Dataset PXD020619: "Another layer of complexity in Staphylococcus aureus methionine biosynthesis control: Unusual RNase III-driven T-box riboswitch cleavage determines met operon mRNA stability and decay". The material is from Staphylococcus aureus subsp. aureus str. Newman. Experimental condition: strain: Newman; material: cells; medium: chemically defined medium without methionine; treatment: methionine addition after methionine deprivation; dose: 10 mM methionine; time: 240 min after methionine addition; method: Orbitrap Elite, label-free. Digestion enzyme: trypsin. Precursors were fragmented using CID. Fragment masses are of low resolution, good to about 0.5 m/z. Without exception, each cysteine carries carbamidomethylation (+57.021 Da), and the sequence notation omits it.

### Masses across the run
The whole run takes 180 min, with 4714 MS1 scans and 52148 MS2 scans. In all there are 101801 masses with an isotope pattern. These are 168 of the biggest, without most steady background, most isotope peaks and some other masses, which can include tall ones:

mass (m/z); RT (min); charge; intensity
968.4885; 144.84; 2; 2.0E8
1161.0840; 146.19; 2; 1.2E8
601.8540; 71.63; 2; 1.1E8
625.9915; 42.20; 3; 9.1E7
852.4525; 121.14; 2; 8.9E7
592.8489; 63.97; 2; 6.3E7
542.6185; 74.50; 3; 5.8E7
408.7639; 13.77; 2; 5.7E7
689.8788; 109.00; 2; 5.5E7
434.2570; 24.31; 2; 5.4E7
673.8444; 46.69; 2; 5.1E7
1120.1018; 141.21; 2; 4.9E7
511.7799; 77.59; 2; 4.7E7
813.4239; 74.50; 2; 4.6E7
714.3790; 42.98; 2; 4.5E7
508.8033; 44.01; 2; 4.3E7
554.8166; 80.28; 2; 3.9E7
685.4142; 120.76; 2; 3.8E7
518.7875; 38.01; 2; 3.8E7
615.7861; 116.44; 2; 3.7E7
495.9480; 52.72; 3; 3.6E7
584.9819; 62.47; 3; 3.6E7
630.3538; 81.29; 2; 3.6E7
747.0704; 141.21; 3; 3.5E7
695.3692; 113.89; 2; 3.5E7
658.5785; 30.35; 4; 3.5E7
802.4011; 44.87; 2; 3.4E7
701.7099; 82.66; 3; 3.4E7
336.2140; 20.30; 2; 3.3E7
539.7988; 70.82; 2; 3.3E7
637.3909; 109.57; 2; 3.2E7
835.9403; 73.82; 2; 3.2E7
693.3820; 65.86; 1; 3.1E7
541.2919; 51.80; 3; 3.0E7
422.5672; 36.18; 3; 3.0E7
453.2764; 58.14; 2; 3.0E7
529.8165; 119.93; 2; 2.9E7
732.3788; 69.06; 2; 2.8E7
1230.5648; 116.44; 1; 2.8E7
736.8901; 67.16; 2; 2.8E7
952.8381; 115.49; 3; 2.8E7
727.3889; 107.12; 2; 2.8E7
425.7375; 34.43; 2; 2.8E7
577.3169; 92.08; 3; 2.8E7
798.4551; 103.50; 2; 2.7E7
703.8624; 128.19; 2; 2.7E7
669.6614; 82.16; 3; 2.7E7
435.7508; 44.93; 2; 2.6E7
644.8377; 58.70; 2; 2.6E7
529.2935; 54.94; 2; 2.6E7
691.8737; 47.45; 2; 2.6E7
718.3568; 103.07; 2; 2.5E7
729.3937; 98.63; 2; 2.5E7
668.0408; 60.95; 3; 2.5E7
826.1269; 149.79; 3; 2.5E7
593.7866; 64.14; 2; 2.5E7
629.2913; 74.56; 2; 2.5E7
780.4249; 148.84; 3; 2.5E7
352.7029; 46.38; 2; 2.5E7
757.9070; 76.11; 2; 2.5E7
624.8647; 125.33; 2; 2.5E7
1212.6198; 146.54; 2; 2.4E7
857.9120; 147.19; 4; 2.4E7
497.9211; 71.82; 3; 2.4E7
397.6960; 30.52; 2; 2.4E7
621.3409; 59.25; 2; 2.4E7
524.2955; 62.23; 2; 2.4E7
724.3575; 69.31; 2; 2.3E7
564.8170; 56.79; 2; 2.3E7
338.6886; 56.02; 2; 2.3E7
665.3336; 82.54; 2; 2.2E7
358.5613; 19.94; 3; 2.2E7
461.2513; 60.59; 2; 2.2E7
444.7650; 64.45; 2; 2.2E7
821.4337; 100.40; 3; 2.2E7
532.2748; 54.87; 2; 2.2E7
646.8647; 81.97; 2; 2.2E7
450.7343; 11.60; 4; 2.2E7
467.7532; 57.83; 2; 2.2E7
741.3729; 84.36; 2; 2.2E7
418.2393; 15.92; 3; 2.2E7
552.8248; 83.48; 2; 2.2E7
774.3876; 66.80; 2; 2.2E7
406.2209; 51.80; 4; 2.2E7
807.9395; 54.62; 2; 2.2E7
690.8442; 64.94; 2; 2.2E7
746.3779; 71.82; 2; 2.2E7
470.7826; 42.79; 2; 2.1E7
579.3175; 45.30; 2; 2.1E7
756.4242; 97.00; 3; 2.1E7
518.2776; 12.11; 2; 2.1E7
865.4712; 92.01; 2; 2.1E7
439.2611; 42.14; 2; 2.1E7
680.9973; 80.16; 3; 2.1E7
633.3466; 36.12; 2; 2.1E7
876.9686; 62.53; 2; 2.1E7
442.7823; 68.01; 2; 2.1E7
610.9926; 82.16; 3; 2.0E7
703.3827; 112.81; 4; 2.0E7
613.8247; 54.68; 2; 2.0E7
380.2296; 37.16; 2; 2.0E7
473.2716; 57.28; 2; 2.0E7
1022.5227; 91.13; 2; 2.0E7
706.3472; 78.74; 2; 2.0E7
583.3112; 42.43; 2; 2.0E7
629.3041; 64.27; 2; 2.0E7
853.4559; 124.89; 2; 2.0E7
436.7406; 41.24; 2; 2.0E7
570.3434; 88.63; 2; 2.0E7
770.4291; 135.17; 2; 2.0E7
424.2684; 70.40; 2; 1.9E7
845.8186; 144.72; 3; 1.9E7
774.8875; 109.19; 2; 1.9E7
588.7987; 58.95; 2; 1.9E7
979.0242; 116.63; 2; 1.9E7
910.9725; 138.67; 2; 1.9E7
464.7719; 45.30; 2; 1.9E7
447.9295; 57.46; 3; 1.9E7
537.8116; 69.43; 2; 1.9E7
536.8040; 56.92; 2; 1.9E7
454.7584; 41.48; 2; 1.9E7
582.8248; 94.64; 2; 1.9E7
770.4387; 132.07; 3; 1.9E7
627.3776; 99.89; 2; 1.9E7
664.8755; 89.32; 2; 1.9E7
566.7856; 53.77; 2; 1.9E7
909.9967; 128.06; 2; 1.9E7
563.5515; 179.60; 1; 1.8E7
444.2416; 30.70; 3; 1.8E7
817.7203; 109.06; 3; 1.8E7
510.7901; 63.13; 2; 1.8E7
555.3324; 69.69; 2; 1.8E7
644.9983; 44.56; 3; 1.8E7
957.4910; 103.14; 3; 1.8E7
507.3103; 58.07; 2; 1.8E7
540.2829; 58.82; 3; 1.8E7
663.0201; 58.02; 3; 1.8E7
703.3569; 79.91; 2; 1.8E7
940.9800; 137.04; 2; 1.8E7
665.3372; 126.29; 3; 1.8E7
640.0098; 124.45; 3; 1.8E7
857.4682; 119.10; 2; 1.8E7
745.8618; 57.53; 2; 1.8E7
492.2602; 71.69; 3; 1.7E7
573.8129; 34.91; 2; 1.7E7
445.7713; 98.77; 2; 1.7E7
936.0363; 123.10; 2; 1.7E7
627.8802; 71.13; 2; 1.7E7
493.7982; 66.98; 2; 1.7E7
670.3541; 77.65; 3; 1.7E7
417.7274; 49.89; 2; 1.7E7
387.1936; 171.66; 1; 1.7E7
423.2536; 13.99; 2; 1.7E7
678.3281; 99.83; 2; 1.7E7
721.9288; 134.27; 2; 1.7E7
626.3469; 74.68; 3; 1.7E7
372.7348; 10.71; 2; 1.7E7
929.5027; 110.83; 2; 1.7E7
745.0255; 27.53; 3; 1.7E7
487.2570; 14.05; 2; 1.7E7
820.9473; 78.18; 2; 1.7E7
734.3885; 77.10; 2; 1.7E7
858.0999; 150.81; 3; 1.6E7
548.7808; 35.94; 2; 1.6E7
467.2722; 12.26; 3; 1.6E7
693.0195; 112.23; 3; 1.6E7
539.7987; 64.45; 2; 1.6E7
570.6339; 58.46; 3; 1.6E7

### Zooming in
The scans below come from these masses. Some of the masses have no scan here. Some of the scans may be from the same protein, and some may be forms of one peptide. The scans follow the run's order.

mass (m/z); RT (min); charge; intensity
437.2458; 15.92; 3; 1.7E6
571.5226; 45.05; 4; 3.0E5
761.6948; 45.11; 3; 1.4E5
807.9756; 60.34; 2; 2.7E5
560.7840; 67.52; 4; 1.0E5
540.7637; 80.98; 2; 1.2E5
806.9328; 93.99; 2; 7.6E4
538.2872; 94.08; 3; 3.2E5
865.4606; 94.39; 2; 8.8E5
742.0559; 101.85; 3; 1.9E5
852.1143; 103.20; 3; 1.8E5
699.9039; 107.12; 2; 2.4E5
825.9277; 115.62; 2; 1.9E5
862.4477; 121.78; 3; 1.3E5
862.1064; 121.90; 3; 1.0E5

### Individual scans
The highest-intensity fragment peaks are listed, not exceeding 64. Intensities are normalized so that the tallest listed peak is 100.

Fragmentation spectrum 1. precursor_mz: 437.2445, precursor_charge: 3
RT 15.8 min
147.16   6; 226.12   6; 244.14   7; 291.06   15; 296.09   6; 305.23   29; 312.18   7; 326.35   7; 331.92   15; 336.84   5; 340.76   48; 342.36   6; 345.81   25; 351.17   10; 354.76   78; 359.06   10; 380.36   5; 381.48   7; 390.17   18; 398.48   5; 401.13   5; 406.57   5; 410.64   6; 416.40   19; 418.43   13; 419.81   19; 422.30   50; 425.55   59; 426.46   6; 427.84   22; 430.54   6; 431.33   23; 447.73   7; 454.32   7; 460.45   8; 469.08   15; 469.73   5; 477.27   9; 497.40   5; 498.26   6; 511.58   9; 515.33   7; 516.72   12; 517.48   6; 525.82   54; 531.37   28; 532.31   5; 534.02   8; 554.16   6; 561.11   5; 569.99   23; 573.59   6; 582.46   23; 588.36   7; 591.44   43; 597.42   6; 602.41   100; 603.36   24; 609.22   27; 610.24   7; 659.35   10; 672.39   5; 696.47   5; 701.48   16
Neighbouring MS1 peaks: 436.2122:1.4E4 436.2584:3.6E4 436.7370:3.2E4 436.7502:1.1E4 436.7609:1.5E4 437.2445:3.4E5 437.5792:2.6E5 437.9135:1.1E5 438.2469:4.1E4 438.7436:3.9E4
Ion assignments: -
Leading candidate: unknown

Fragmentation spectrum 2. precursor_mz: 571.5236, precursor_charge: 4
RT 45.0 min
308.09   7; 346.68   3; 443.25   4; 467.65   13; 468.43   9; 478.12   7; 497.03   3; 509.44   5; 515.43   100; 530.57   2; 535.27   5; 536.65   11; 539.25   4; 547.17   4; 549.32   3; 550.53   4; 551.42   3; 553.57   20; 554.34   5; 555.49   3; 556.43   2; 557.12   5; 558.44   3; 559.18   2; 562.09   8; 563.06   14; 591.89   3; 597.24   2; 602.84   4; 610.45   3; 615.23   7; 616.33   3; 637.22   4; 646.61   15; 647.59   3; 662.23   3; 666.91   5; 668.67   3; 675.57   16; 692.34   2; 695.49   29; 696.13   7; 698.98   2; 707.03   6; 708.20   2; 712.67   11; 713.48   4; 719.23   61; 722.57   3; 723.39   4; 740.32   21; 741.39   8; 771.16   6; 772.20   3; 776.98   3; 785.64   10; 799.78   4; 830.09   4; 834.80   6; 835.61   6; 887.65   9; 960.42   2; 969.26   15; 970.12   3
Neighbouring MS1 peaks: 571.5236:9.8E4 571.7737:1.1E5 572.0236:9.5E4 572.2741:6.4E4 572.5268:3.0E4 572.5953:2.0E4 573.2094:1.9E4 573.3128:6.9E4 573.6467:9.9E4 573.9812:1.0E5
Ion assignments: 478.12: y4; 615.23: y5; 771.16: y7; 467.65: y8²⁺; 515.43: y13³⁺; 887.65: y15²⁺; 969.26: y16²⁺; 646.61: y16³⁺; 695.49: y17³⁺; 719.23: y18³⁺; 740.32: b6; 675.57: b11²⁺; 785.64: b13²⁺; 712.67: b18³⁺; 616.33: y5 M+1; 741.39: b6 M+1; 772.20: y7 M+1
Leading candidate: KAFYDDNRPIEYGVHSKDE
Probability: 99%
Protein: Uncharacterized protein (NWMN_1398, A0A0H3KCU1)

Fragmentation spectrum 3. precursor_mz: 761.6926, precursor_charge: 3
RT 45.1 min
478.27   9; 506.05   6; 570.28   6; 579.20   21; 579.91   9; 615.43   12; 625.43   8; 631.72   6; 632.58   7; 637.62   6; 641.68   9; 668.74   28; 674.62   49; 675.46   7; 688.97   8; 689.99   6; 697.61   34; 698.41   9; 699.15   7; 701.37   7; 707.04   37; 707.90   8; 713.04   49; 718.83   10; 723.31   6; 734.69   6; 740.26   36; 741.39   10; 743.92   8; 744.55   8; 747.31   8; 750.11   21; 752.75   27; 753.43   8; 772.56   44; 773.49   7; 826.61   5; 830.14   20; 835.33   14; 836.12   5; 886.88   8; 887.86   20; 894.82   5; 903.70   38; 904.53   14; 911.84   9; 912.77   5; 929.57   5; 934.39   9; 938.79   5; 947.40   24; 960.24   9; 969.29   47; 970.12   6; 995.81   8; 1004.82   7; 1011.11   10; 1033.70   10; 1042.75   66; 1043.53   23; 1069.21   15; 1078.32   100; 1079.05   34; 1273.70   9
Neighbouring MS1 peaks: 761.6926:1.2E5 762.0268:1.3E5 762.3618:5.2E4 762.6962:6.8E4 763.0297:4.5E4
Same neutral mass as scan 2, at another charge and at about the same time. The peaks in common include scan 2's b6, b18³⁺, y4, y5, y15²⁺ and y16²⁺.
Ion assignments: 478.27: y4; 615.43: y5; 934.39: y8; 1273.70: y11; 637.62: y11²⁺; 772.56: y13²⁺; 830.14: y14²⁺; 887.86: y15²⁺; 969.29: y16²⁺; 1042.75: y17²⁺; 1078.32: y18²⁺; 625.43: b5; 740.26: b6; 835.33: b14²⁺; 903.70: b15²⁺; 947.40: b16²⁺; 1011.11: b17²⁺; 674.62: b17³⁺; 713.04: b18³⁺; 753.43: y7-H2O; 579.91: y10-H2O²⁺; 1033.70: y17-H2O²⁺; 723.31: b6-NH3; 741.39: b6 M+1
Leading candidate: KAFYDDNRPIEYGVHSKDE
Probability: 99%
Protein: Uncharacterized protein (NWMN_1398, A0A0H3KCU1)

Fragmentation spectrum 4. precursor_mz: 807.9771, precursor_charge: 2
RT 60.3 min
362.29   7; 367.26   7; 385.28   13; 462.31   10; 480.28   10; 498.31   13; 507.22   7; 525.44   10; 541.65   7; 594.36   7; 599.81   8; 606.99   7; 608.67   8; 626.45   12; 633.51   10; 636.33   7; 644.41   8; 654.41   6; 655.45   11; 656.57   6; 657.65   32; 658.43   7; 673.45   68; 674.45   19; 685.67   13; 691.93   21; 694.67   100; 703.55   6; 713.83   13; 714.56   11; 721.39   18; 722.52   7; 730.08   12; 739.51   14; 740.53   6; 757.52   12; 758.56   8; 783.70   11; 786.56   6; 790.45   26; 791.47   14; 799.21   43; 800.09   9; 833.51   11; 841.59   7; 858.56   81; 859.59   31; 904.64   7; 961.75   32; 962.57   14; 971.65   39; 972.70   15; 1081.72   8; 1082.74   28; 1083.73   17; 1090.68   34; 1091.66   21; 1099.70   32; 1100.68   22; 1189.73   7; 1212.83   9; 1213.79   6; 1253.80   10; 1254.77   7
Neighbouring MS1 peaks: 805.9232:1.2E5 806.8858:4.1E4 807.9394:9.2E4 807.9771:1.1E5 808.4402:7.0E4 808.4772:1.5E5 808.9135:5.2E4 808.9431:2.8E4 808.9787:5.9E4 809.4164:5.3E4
Ion assignments: 362.29: y3; 673.45: y6; 858.56: y8; 971.65: y9; 1099.70: y10; 1212.83: y11; 606.99: y11²⁺; 657.65: y12²⁺; 644.41: b6; 757.52: b7; 1253.80: b12; 655.45: y6-H2O; 841.59: y8-NH3; 1081.72: y10-H2O; 1082.74: y10-NH3; 385.28: b4-H2O; 498.31: b5-H2O; 626.45: b6-H2O; 739.51: b7-H2O; 786.56: a8; 799.21: p-H2O²⁺; 674.45: y6 M+1; 859.59: y8 M+1; 972.70: y9 M+1; 1083.73: y10-NH3 M+1; 1100.68: y10 M+1; 1213.79: y11 M+1; 1254.77: b12 M+1
Leading candidate: STITIQIGKPTINTK
Probability: 80%
Other contenders: STITIQLGKPTINTK (15%)
Mass alone cannot separate the I and L versions.
Protein: Uncharacterized protein (NWMN_1398, A0A0H3KCU1)

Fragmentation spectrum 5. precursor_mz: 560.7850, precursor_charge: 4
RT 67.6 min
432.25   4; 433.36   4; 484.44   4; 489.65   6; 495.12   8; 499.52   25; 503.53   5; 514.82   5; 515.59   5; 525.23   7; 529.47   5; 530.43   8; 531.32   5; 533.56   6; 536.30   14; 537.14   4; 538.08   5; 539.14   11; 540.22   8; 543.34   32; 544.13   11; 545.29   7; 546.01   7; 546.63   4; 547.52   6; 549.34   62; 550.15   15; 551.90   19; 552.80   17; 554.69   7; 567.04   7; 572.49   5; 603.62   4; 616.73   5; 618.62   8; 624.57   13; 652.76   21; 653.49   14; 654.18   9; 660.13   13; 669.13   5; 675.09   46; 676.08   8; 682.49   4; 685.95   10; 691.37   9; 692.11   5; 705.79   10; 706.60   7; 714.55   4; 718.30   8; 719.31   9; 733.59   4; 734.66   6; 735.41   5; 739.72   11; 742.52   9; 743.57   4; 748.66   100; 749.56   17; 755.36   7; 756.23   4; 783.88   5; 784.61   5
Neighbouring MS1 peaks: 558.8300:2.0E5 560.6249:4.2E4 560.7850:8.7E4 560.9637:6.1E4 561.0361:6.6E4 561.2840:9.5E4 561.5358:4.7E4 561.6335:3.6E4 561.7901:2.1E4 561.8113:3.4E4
Ion assignments: -
Leading candidate: none found

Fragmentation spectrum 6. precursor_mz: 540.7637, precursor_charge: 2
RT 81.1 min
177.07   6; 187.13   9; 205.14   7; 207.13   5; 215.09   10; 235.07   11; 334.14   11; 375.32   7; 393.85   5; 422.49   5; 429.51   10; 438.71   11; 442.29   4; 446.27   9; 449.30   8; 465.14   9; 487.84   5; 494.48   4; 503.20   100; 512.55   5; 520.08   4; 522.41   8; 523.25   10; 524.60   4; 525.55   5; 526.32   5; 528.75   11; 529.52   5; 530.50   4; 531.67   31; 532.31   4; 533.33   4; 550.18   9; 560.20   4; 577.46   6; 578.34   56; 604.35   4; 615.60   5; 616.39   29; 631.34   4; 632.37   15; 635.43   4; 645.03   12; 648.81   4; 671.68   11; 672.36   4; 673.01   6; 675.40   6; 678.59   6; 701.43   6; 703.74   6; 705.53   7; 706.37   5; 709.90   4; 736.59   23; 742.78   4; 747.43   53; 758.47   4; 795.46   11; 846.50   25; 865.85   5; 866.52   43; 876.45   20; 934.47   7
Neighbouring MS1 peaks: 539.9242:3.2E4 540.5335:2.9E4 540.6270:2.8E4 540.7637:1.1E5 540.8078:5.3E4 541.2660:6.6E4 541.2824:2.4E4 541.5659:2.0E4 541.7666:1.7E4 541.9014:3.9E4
Ion assignments: 503.20: y4; 616.39: y5; 747.43: y6; 876.45: y7; 438.71: y7²⁺; 205.14: b2; 334.14: b3; 465.14: b4; 578.34: b5; 675.40: b6; 934.47: b8; 187.13: b2-H2O; 560.20: b5-H2O; 177.07: a2; 531.67: p-H2O²⁺
Leading candidate: GFEMLPQMK
Probability: 99%
Protein: Diacylglycerol kinase (dagK, A6QIC6)

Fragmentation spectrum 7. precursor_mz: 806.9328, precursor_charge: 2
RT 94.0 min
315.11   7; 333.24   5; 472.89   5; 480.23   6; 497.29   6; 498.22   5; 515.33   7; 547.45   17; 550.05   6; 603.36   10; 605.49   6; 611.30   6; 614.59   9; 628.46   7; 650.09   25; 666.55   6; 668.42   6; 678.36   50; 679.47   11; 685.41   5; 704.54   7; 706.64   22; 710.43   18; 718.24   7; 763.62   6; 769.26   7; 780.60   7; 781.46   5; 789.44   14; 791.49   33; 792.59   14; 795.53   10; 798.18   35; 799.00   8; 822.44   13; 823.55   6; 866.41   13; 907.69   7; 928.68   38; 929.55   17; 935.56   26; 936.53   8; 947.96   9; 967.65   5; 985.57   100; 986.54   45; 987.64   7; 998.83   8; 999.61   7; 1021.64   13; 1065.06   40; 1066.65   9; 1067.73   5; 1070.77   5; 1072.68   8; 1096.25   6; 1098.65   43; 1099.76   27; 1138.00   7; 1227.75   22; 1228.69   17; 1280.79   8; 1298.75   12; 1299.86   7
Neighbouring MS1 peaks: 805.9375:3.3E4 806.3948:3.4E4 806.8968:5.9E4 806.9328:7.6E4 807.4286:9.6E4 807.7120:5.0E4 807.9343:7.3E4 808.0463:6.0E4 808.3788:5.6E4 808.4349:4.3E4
Ion assignments: 333.24: y3; 547.45: y5; 678.36: y6; 791.49: y7; 928.68: y8; 985.57: y9; 1098.65: y10; 550.05: y10²⁺; 1227.75: y11; 614.59: y11²⁺; 1298.75: y12; 650.09: y12²⁺; 706.64: y13²⁺; 763.62: y14²⁺; 515.33: b5; 628.46: b6; 685.41: b7; 822.44: b8; 935.56: b9; 1066.65: b10; 967.65: y9-H2O; 497.29: b5-H2O; 611.30: b6-NH3; 668.42: b7-NH3; 798.18: p-H2O²⁺; 679.47: y6 M+1; 792.59: y7 M+1; 823.55: b8 M+1; 929.55: y8 M+1; 936.53: b9 M+1; 986.54: y9 M+1; 1067.73: b10 M+1; 1099.76: y10 M+1; 1228.69: y11 M+1; 1299.86: y12 M+1
Leading candidate: SNLAELGHIMTLASR
Probability: 90%
Protein: Diacylglycerol kinase (dagK, A6QIC6)

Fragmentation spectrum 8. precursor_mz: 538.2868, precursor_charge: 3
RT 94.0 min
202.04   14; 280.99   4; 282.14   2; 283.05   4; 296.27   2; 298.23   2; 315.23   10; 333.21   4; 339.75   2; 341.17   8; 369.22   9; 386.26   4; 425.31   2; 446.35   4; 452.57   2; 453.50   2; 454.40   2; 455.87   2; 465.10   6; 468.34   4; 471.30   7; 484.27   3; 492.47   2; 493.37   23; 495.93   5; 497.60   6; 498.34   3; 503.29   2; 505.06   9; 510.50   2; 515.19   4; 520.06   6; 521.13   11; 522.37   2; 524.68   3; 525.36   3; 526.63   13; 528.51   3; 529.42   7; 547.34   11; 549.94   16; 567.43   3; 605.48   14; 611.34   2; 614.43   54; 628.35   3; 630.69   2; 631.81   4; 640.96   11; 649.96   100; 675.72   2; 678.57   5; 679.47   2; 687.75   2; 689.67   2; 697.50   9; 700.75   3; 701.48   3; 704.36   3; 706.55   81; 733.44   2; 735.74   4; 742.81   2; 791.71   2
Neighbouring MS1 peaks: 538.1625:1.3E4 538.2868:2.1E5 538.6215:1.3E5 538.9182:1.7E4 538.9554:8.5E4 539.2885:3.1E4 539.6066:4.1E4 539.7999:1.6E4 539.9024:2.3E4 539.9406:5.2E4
Same neutral mass as scan 7, at another charge and at about the same time. Shared peaks include scan 7's b5, b6, y3, y5, y10²⁺, y11²⁺, y12²⁺ and y13²⁺.
Ion assignments: 333.21: y3; 446.35: y4; 547.34: y5; 493.37: y9²⁺; 549.94: y10²⁺; 614.43: y11²⁺; 649.96: y12²⁺; 706.55: y13²⁺; 202.04: b2; 386.26: b4; 515.19: b5; 628.35: b6; 468.34: b9²⁺; 605.48: y11-H2O²⁺; 697.50: y13-H2O²⁺; 369.22: b4-NH3; 611.34: b6-NH3; 315.23: b3 or y3-H2O; 640.96: b12²⁺ or y12-H2O²⁺
Leading candidate: SNLAELGHIMTLASR
Probability: 99%
Protein: Diacylglycerol kinase (dagK, A6QIC6)

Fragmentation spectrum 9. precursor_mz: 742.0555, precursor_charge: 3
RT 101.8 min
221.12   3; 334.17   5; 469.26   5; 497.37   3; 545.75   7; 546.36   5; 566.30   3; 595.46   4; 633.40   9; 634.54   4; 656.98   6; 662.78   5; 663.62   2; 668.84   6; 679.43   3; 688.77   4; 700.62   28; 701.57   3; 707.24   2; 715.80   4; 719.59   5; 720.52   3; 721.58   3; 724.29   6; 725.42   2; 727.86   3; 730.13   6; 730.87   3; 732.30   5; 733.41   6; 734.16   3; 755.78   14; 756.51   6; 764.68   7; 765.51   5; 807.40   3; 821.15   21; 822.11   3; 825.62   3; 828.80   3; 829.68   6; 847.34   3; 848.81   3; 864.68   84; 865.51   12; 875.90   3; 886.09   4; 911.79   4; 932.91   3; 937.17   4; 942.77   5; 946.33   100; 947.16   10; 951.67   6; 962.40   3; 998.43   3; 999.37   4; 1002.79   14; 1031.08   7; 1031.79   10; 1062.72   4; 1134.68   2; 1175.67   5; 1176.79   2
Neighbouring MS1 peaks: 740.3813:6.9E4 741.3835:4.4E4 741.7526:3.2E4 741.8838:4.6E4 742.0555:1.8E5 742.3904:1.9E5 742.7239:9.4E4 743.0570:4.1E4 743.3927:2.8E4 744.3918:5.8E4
Ion assignments: 546.36: y4; 633.40: y5; 732.30: y6; 847.34: y7; 962.40: y8; 595.46: y10²⁺; 700.62: y12²⁺; 764.68: y13²⁺; 821.15: y14²⁺; 864.68: y15²⁺; 946.33: y16²⁺; 1002.79: y17²⁺; 1031.08: y18²⁺; 221.12: b2; 334.17: b3; 497.37: b4; 825.62: b7; 1134.68: b10; 566.30: b5-H2O; 679.43: b6-H2O; 755.78: y13-H2O²⁺ or y13-NH3²⁺; 634.54: y5 M+1
Leading candidate: YGLYSIQPIVKDDVSEELR
Probability: 99%
Protein: NmrA-like domain-containing protein (NWMN_2475, A0A0H3KAP5)

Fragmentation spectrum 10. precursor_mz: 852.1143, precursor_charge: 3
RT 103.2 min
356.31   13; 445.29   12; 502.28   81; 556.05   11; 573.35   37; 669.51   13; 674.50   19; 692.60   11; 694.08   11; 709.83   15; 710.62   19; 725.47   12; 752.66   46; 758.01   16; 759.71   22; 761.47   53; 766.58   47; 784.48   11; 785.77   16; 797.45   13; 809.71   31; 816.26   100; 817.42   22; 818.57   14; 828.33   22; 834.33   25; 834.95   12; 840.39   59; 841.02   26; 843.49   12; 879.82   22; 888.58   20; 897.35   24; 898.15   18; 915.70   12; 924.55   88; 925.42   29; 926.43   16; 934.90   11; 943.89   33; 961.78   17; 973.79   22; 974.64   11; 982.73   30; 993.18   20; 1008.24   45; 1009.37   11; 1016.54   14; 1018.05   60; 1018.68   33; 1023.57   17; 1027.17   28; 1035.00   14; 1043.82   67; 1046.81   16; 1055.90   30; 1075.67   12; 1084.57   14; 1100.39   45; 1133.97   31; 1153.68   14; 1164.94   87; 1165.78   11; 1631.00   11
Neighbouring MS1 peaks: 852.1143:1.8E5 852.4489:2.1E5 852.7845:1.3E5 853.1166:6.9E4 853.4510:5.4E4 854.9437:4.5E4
Ion assignments: 445.29: y4; 502.28: y5; 573.35: y6; 674.50: y7; 761.47: y8; 924.55: y9; 1023.57: y10; 879.82: y16²⁺; 943.89: y17²⁺; 1008.24: y18²⁺; 1043.82: y19²⁺; 1100.39: y20²⁺; 1164.94: y21²⁺; 356.31: b3; 669.51: b6; 797.45: b7; 1153.68: b10; 709.83: b12²⁺; 766.58: b13²⁺; 1631.00: b14; 816.26: b14²⁺; 897.35: b15²⁺; 1027.17: b18²⁺; 1055.90: b19²⁺; 1133.97: b21²⁺; 692.60: y13-H2O²⁺; 888.58: b15-H2O²⁺; 982.73: b17-H2O²⁺; 1018.05: b18-H2O²⁺; 1046.81: b19-H2O²⁺; 925.42: y9 M+1
Leading candidate: IIEIAEQENIQHIVYSTAGGVNR
Probability: 99%
Protein: NmrA-like domain-containing protein (NWMN_2475, A0A0H3KAP5)

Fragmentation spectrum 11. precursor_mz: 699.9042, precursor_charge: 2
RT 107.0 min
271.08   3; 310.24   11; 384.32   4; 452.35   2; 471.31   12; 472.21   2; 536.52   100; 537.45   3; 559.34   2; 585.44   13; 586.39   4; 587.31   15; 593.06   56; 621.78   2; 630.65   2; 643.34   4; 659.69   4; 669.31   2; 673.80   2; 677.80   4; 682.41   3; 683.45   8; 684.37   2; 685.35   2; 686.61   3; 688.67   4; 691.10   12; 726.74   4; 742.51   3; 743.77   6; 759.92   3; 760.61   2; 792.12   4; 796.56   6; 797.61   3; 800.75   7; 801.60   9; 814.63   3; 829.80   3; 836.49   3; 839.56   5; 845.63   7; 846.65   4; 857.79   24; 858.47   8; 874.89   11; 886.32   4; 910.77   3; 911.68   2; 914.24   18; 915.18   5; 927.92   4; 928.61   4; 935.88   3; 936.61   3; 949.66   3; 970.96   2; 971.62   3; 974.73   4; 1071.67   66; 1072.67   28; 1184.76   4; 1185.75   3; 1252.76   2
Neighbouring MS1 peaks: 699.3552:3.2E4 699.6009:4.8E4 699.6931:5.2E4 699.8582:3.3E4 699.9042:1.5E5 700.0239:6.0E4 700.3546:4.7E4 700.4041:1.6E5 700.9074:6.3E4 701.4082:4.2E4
Ion assignments: 471.31: y4; 585.44: y5; 845.63: y7; 974.73: y8; 1071.67: y9; 536.52: y9²⁺; 1184.76: y10; 593.06: y10²⁺; 814.63: b7; 928.61: b8; 1252.76: b11; 310.24: b3-H2O; 683.45: b6-H2O; 796.56: b7-H2O; 691.10: p-H2O²⁺; 472.21: y4 M+1; 586.39: y5 M+1; 684.37: b6-H2O M+1; 797.61: b7-H2O M+1; 846.65: y7 M+1; 1072.67: y9 M+1; 1185.75: y10 M+1
Leading candidate: ITLPEFINPNIK
Probability: 99%
Protein: NmrA-like domain-containing protein (NWMN_2475, A0A0H3KAP5)

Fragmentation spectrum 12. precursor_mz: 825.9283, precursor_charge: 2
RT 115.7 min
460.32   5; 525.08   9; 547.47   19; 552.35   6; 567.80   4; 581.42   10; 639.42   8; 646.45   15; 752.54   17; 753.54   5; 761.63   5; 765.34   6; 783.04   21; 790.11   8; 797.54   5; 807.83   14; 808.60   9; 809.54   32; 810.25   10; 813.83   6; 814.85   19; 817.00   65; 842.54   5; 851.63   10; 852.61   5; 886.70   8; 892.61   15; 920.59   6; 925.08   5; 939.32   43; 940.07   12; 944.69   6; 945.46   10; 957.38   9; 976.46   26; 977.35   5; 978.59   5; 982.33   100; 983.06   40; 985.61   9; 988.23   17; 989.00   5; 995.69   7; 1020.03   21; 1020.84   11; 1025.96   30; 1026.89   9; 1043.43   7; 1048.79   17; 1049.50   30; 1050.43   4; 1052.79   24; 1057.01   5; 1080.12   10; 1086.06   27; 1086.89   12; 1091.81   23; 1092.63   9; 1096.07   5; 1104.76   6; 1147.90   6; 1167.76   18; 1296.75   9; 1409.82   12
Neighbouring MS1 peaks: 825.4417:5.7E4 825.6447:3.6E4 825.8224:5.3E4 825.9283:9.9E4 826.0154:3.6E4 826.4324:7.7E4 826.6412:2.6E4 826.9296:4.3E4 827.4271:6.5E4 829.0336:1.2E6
Ion assignments: 460.32: y4; 547.47: y5; 646.45: y6; 809.54: y7; 995.69: y8; 1052.79: y9; 1167.76: y10; 1296.75: y11; 1409.82: y12; 842.54: b7; 1104.76: b9; 978.59: y8-NH3; 581.42: b5-H2O; 639.42: b6-NH3; 817.00: p-H2O²⁺
Leading candidate: QLLEDGWYVSALTR
Probability: 99%
Protein: NmrA-like domain-containing protein (NWMN_2475, A0A0H3KAP5)

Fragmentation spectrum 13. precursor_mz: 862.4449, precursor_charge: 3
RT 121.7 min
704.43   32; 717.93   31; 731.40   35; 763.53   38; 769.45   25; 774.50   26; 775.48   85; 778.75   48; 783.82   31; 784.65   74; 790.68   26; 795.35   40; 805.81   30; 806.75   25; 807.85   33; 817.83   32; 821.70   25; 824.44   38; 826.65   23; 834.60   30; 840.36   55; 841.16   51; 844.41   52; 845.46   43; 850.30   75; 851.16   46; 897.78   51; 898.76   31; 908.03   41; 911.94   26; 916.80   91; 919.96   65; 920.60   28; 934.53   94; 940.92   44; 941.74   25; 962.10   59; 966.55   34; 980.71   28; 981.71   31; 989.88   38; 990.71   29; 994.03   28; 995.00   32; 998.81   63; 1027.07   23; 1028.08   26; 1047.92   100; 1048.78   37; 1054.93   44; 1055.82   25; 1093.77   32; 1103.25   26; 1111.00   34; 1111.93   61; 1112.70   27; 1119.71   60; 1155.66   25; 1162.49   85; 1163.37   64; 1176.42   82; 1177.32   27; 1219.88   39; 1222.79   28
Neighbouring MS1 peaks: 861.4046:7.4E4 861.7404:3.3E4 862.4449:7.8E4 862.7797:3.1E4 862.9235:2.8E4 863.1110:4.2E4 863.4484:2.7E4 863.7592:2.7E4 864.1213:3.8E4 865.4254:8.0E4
Ion assignments: 980.71: y8; 1093.77: y9; 1222.79: y10; 717.93: y12²⁺; 775.48: y13²⁺; 1047.92: y18²⁺; 1111.93: y19²⁺; 920.60: b8; 1219.88: b21²⁺
Leading candidate: NFTKDNTVDDVIELSDKLYNLK picked at isotope +1
Probability: 95%
Protein: Uncharacterized protein (NWMN_1398, A0A0H3KCU1)

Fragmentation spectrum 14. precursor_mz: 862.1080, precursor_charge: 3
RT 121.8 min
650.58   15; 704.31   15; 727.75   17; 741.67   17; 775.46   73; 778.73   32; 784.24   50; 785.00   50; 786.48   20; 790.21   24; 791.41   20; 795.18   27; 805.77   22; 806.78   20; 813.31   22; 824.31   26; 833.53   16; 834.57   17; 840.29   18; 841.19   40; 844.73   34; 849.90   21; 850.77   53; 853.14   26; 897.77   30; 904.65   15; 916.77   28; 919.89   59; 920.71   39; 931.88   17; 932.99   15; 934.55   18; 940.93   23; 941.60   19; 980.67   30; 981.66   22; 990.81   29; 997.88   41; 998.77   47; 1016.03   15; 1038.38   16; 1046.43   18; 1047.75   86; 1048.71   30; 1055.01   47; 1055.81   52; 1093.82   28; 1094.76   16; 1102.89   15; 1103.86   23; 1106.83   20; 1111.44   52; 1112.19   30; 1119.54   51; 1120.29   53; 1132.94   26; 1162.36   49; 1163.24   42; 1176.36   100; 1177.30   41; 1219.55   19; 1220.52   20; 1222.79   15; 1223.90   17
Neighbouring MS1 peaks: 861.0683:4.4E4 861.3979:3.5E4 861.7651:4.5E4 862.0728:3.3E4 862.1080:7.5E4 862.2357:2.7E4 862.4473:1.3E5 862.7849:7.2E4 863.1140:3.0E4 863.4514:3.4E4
Ion assignments: 650.58: y5; 778.73: y6; 980.67: y8; 1093.82: y9; 1222.79: y10; 1047.75: y18²⁺; 1162.36: y20²⁺; 775.46: y20³⁺ or y13²⁺; 981.66: y8 M+1; 1094.76: y9 M+1
Leading candidate: NFTKDNTVDDVIELSDKLYNLK
Probability: 99%
Protein: Uncharacterized protein (NWMN_1398, A0A0H3KCU1)

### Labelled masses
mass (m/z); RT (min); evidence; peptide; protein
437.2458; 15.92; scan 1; unknown; -
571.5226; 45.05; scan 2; KAFYDDNRPIEYGVHSKDE; Uncharacterized protein (A0A0H3KCU1)
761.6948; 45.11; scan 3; KAFYDDNRPIEYGVHSKDE; Uncharacterized protein (A0A0H3KCU1)
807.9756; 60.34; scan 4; STITIQIGKPTINTK (I or L uncertain); Uncharacterized protein (A0A0H3KCU1)
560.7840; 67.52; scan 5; unknown; -
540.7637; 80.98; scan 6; GFEMLPQMK; dagK
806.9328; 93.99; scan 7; SNLAELGHIMTLASR; dagK
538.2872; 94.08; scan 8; SNLAELGHIMTLASR; dagK
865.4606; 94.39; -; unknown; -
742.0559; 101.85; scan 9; YGLYSIQPIVKDDVSEELR; NmrA-like domain-containing protein (A0A0H3KAP5)
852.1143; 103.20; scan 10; IIEIAEQENIQHIVYSTAGGVNR; NmrA-like domain-containing protein (A0A0H3KAP5)
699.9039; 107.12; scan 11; ITLPEFINPNIK; NmrA-like domain-containing protein (A0A0H3KAP5)
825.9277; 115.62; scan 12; QLLEDGWYVSALTR; NmrA-like domain-containing protein (A0A0H3KAP5)
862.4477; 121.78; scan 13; NFTKDNTVDDVIELSDKLYNLK picked at isotope +1; Uncharacterized protein (A0A0H3KCU1)
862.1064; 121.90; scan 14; NFTKDNTVDDVIELSDKLYNLK; Uncharacterized protein (A0A0H3KCU1)

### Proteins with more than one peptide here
- Scans 2, 3, 4, 13 and 14: 3 peptides of Uncharacterized protein (NWMN_1398, A0A0H3KCU1). These scans cover residues 249-270 and 276-309 of its 309 residues.
- Scans 6, 7 and 8: 2 peptides of Diacylglycerol kinase (dagK, A6QIC6). These scans cover residues 166-174 and 227-241 of its 315 residues.
- Scans 9, 10, 11 and 12: 4 peptides of NmrA-like domain-containing protein (NWMN_2475, A0A0H3KAP5). These scans cover residues 20-33, 69-87, 92-114 and 161-172 of its 273 residues.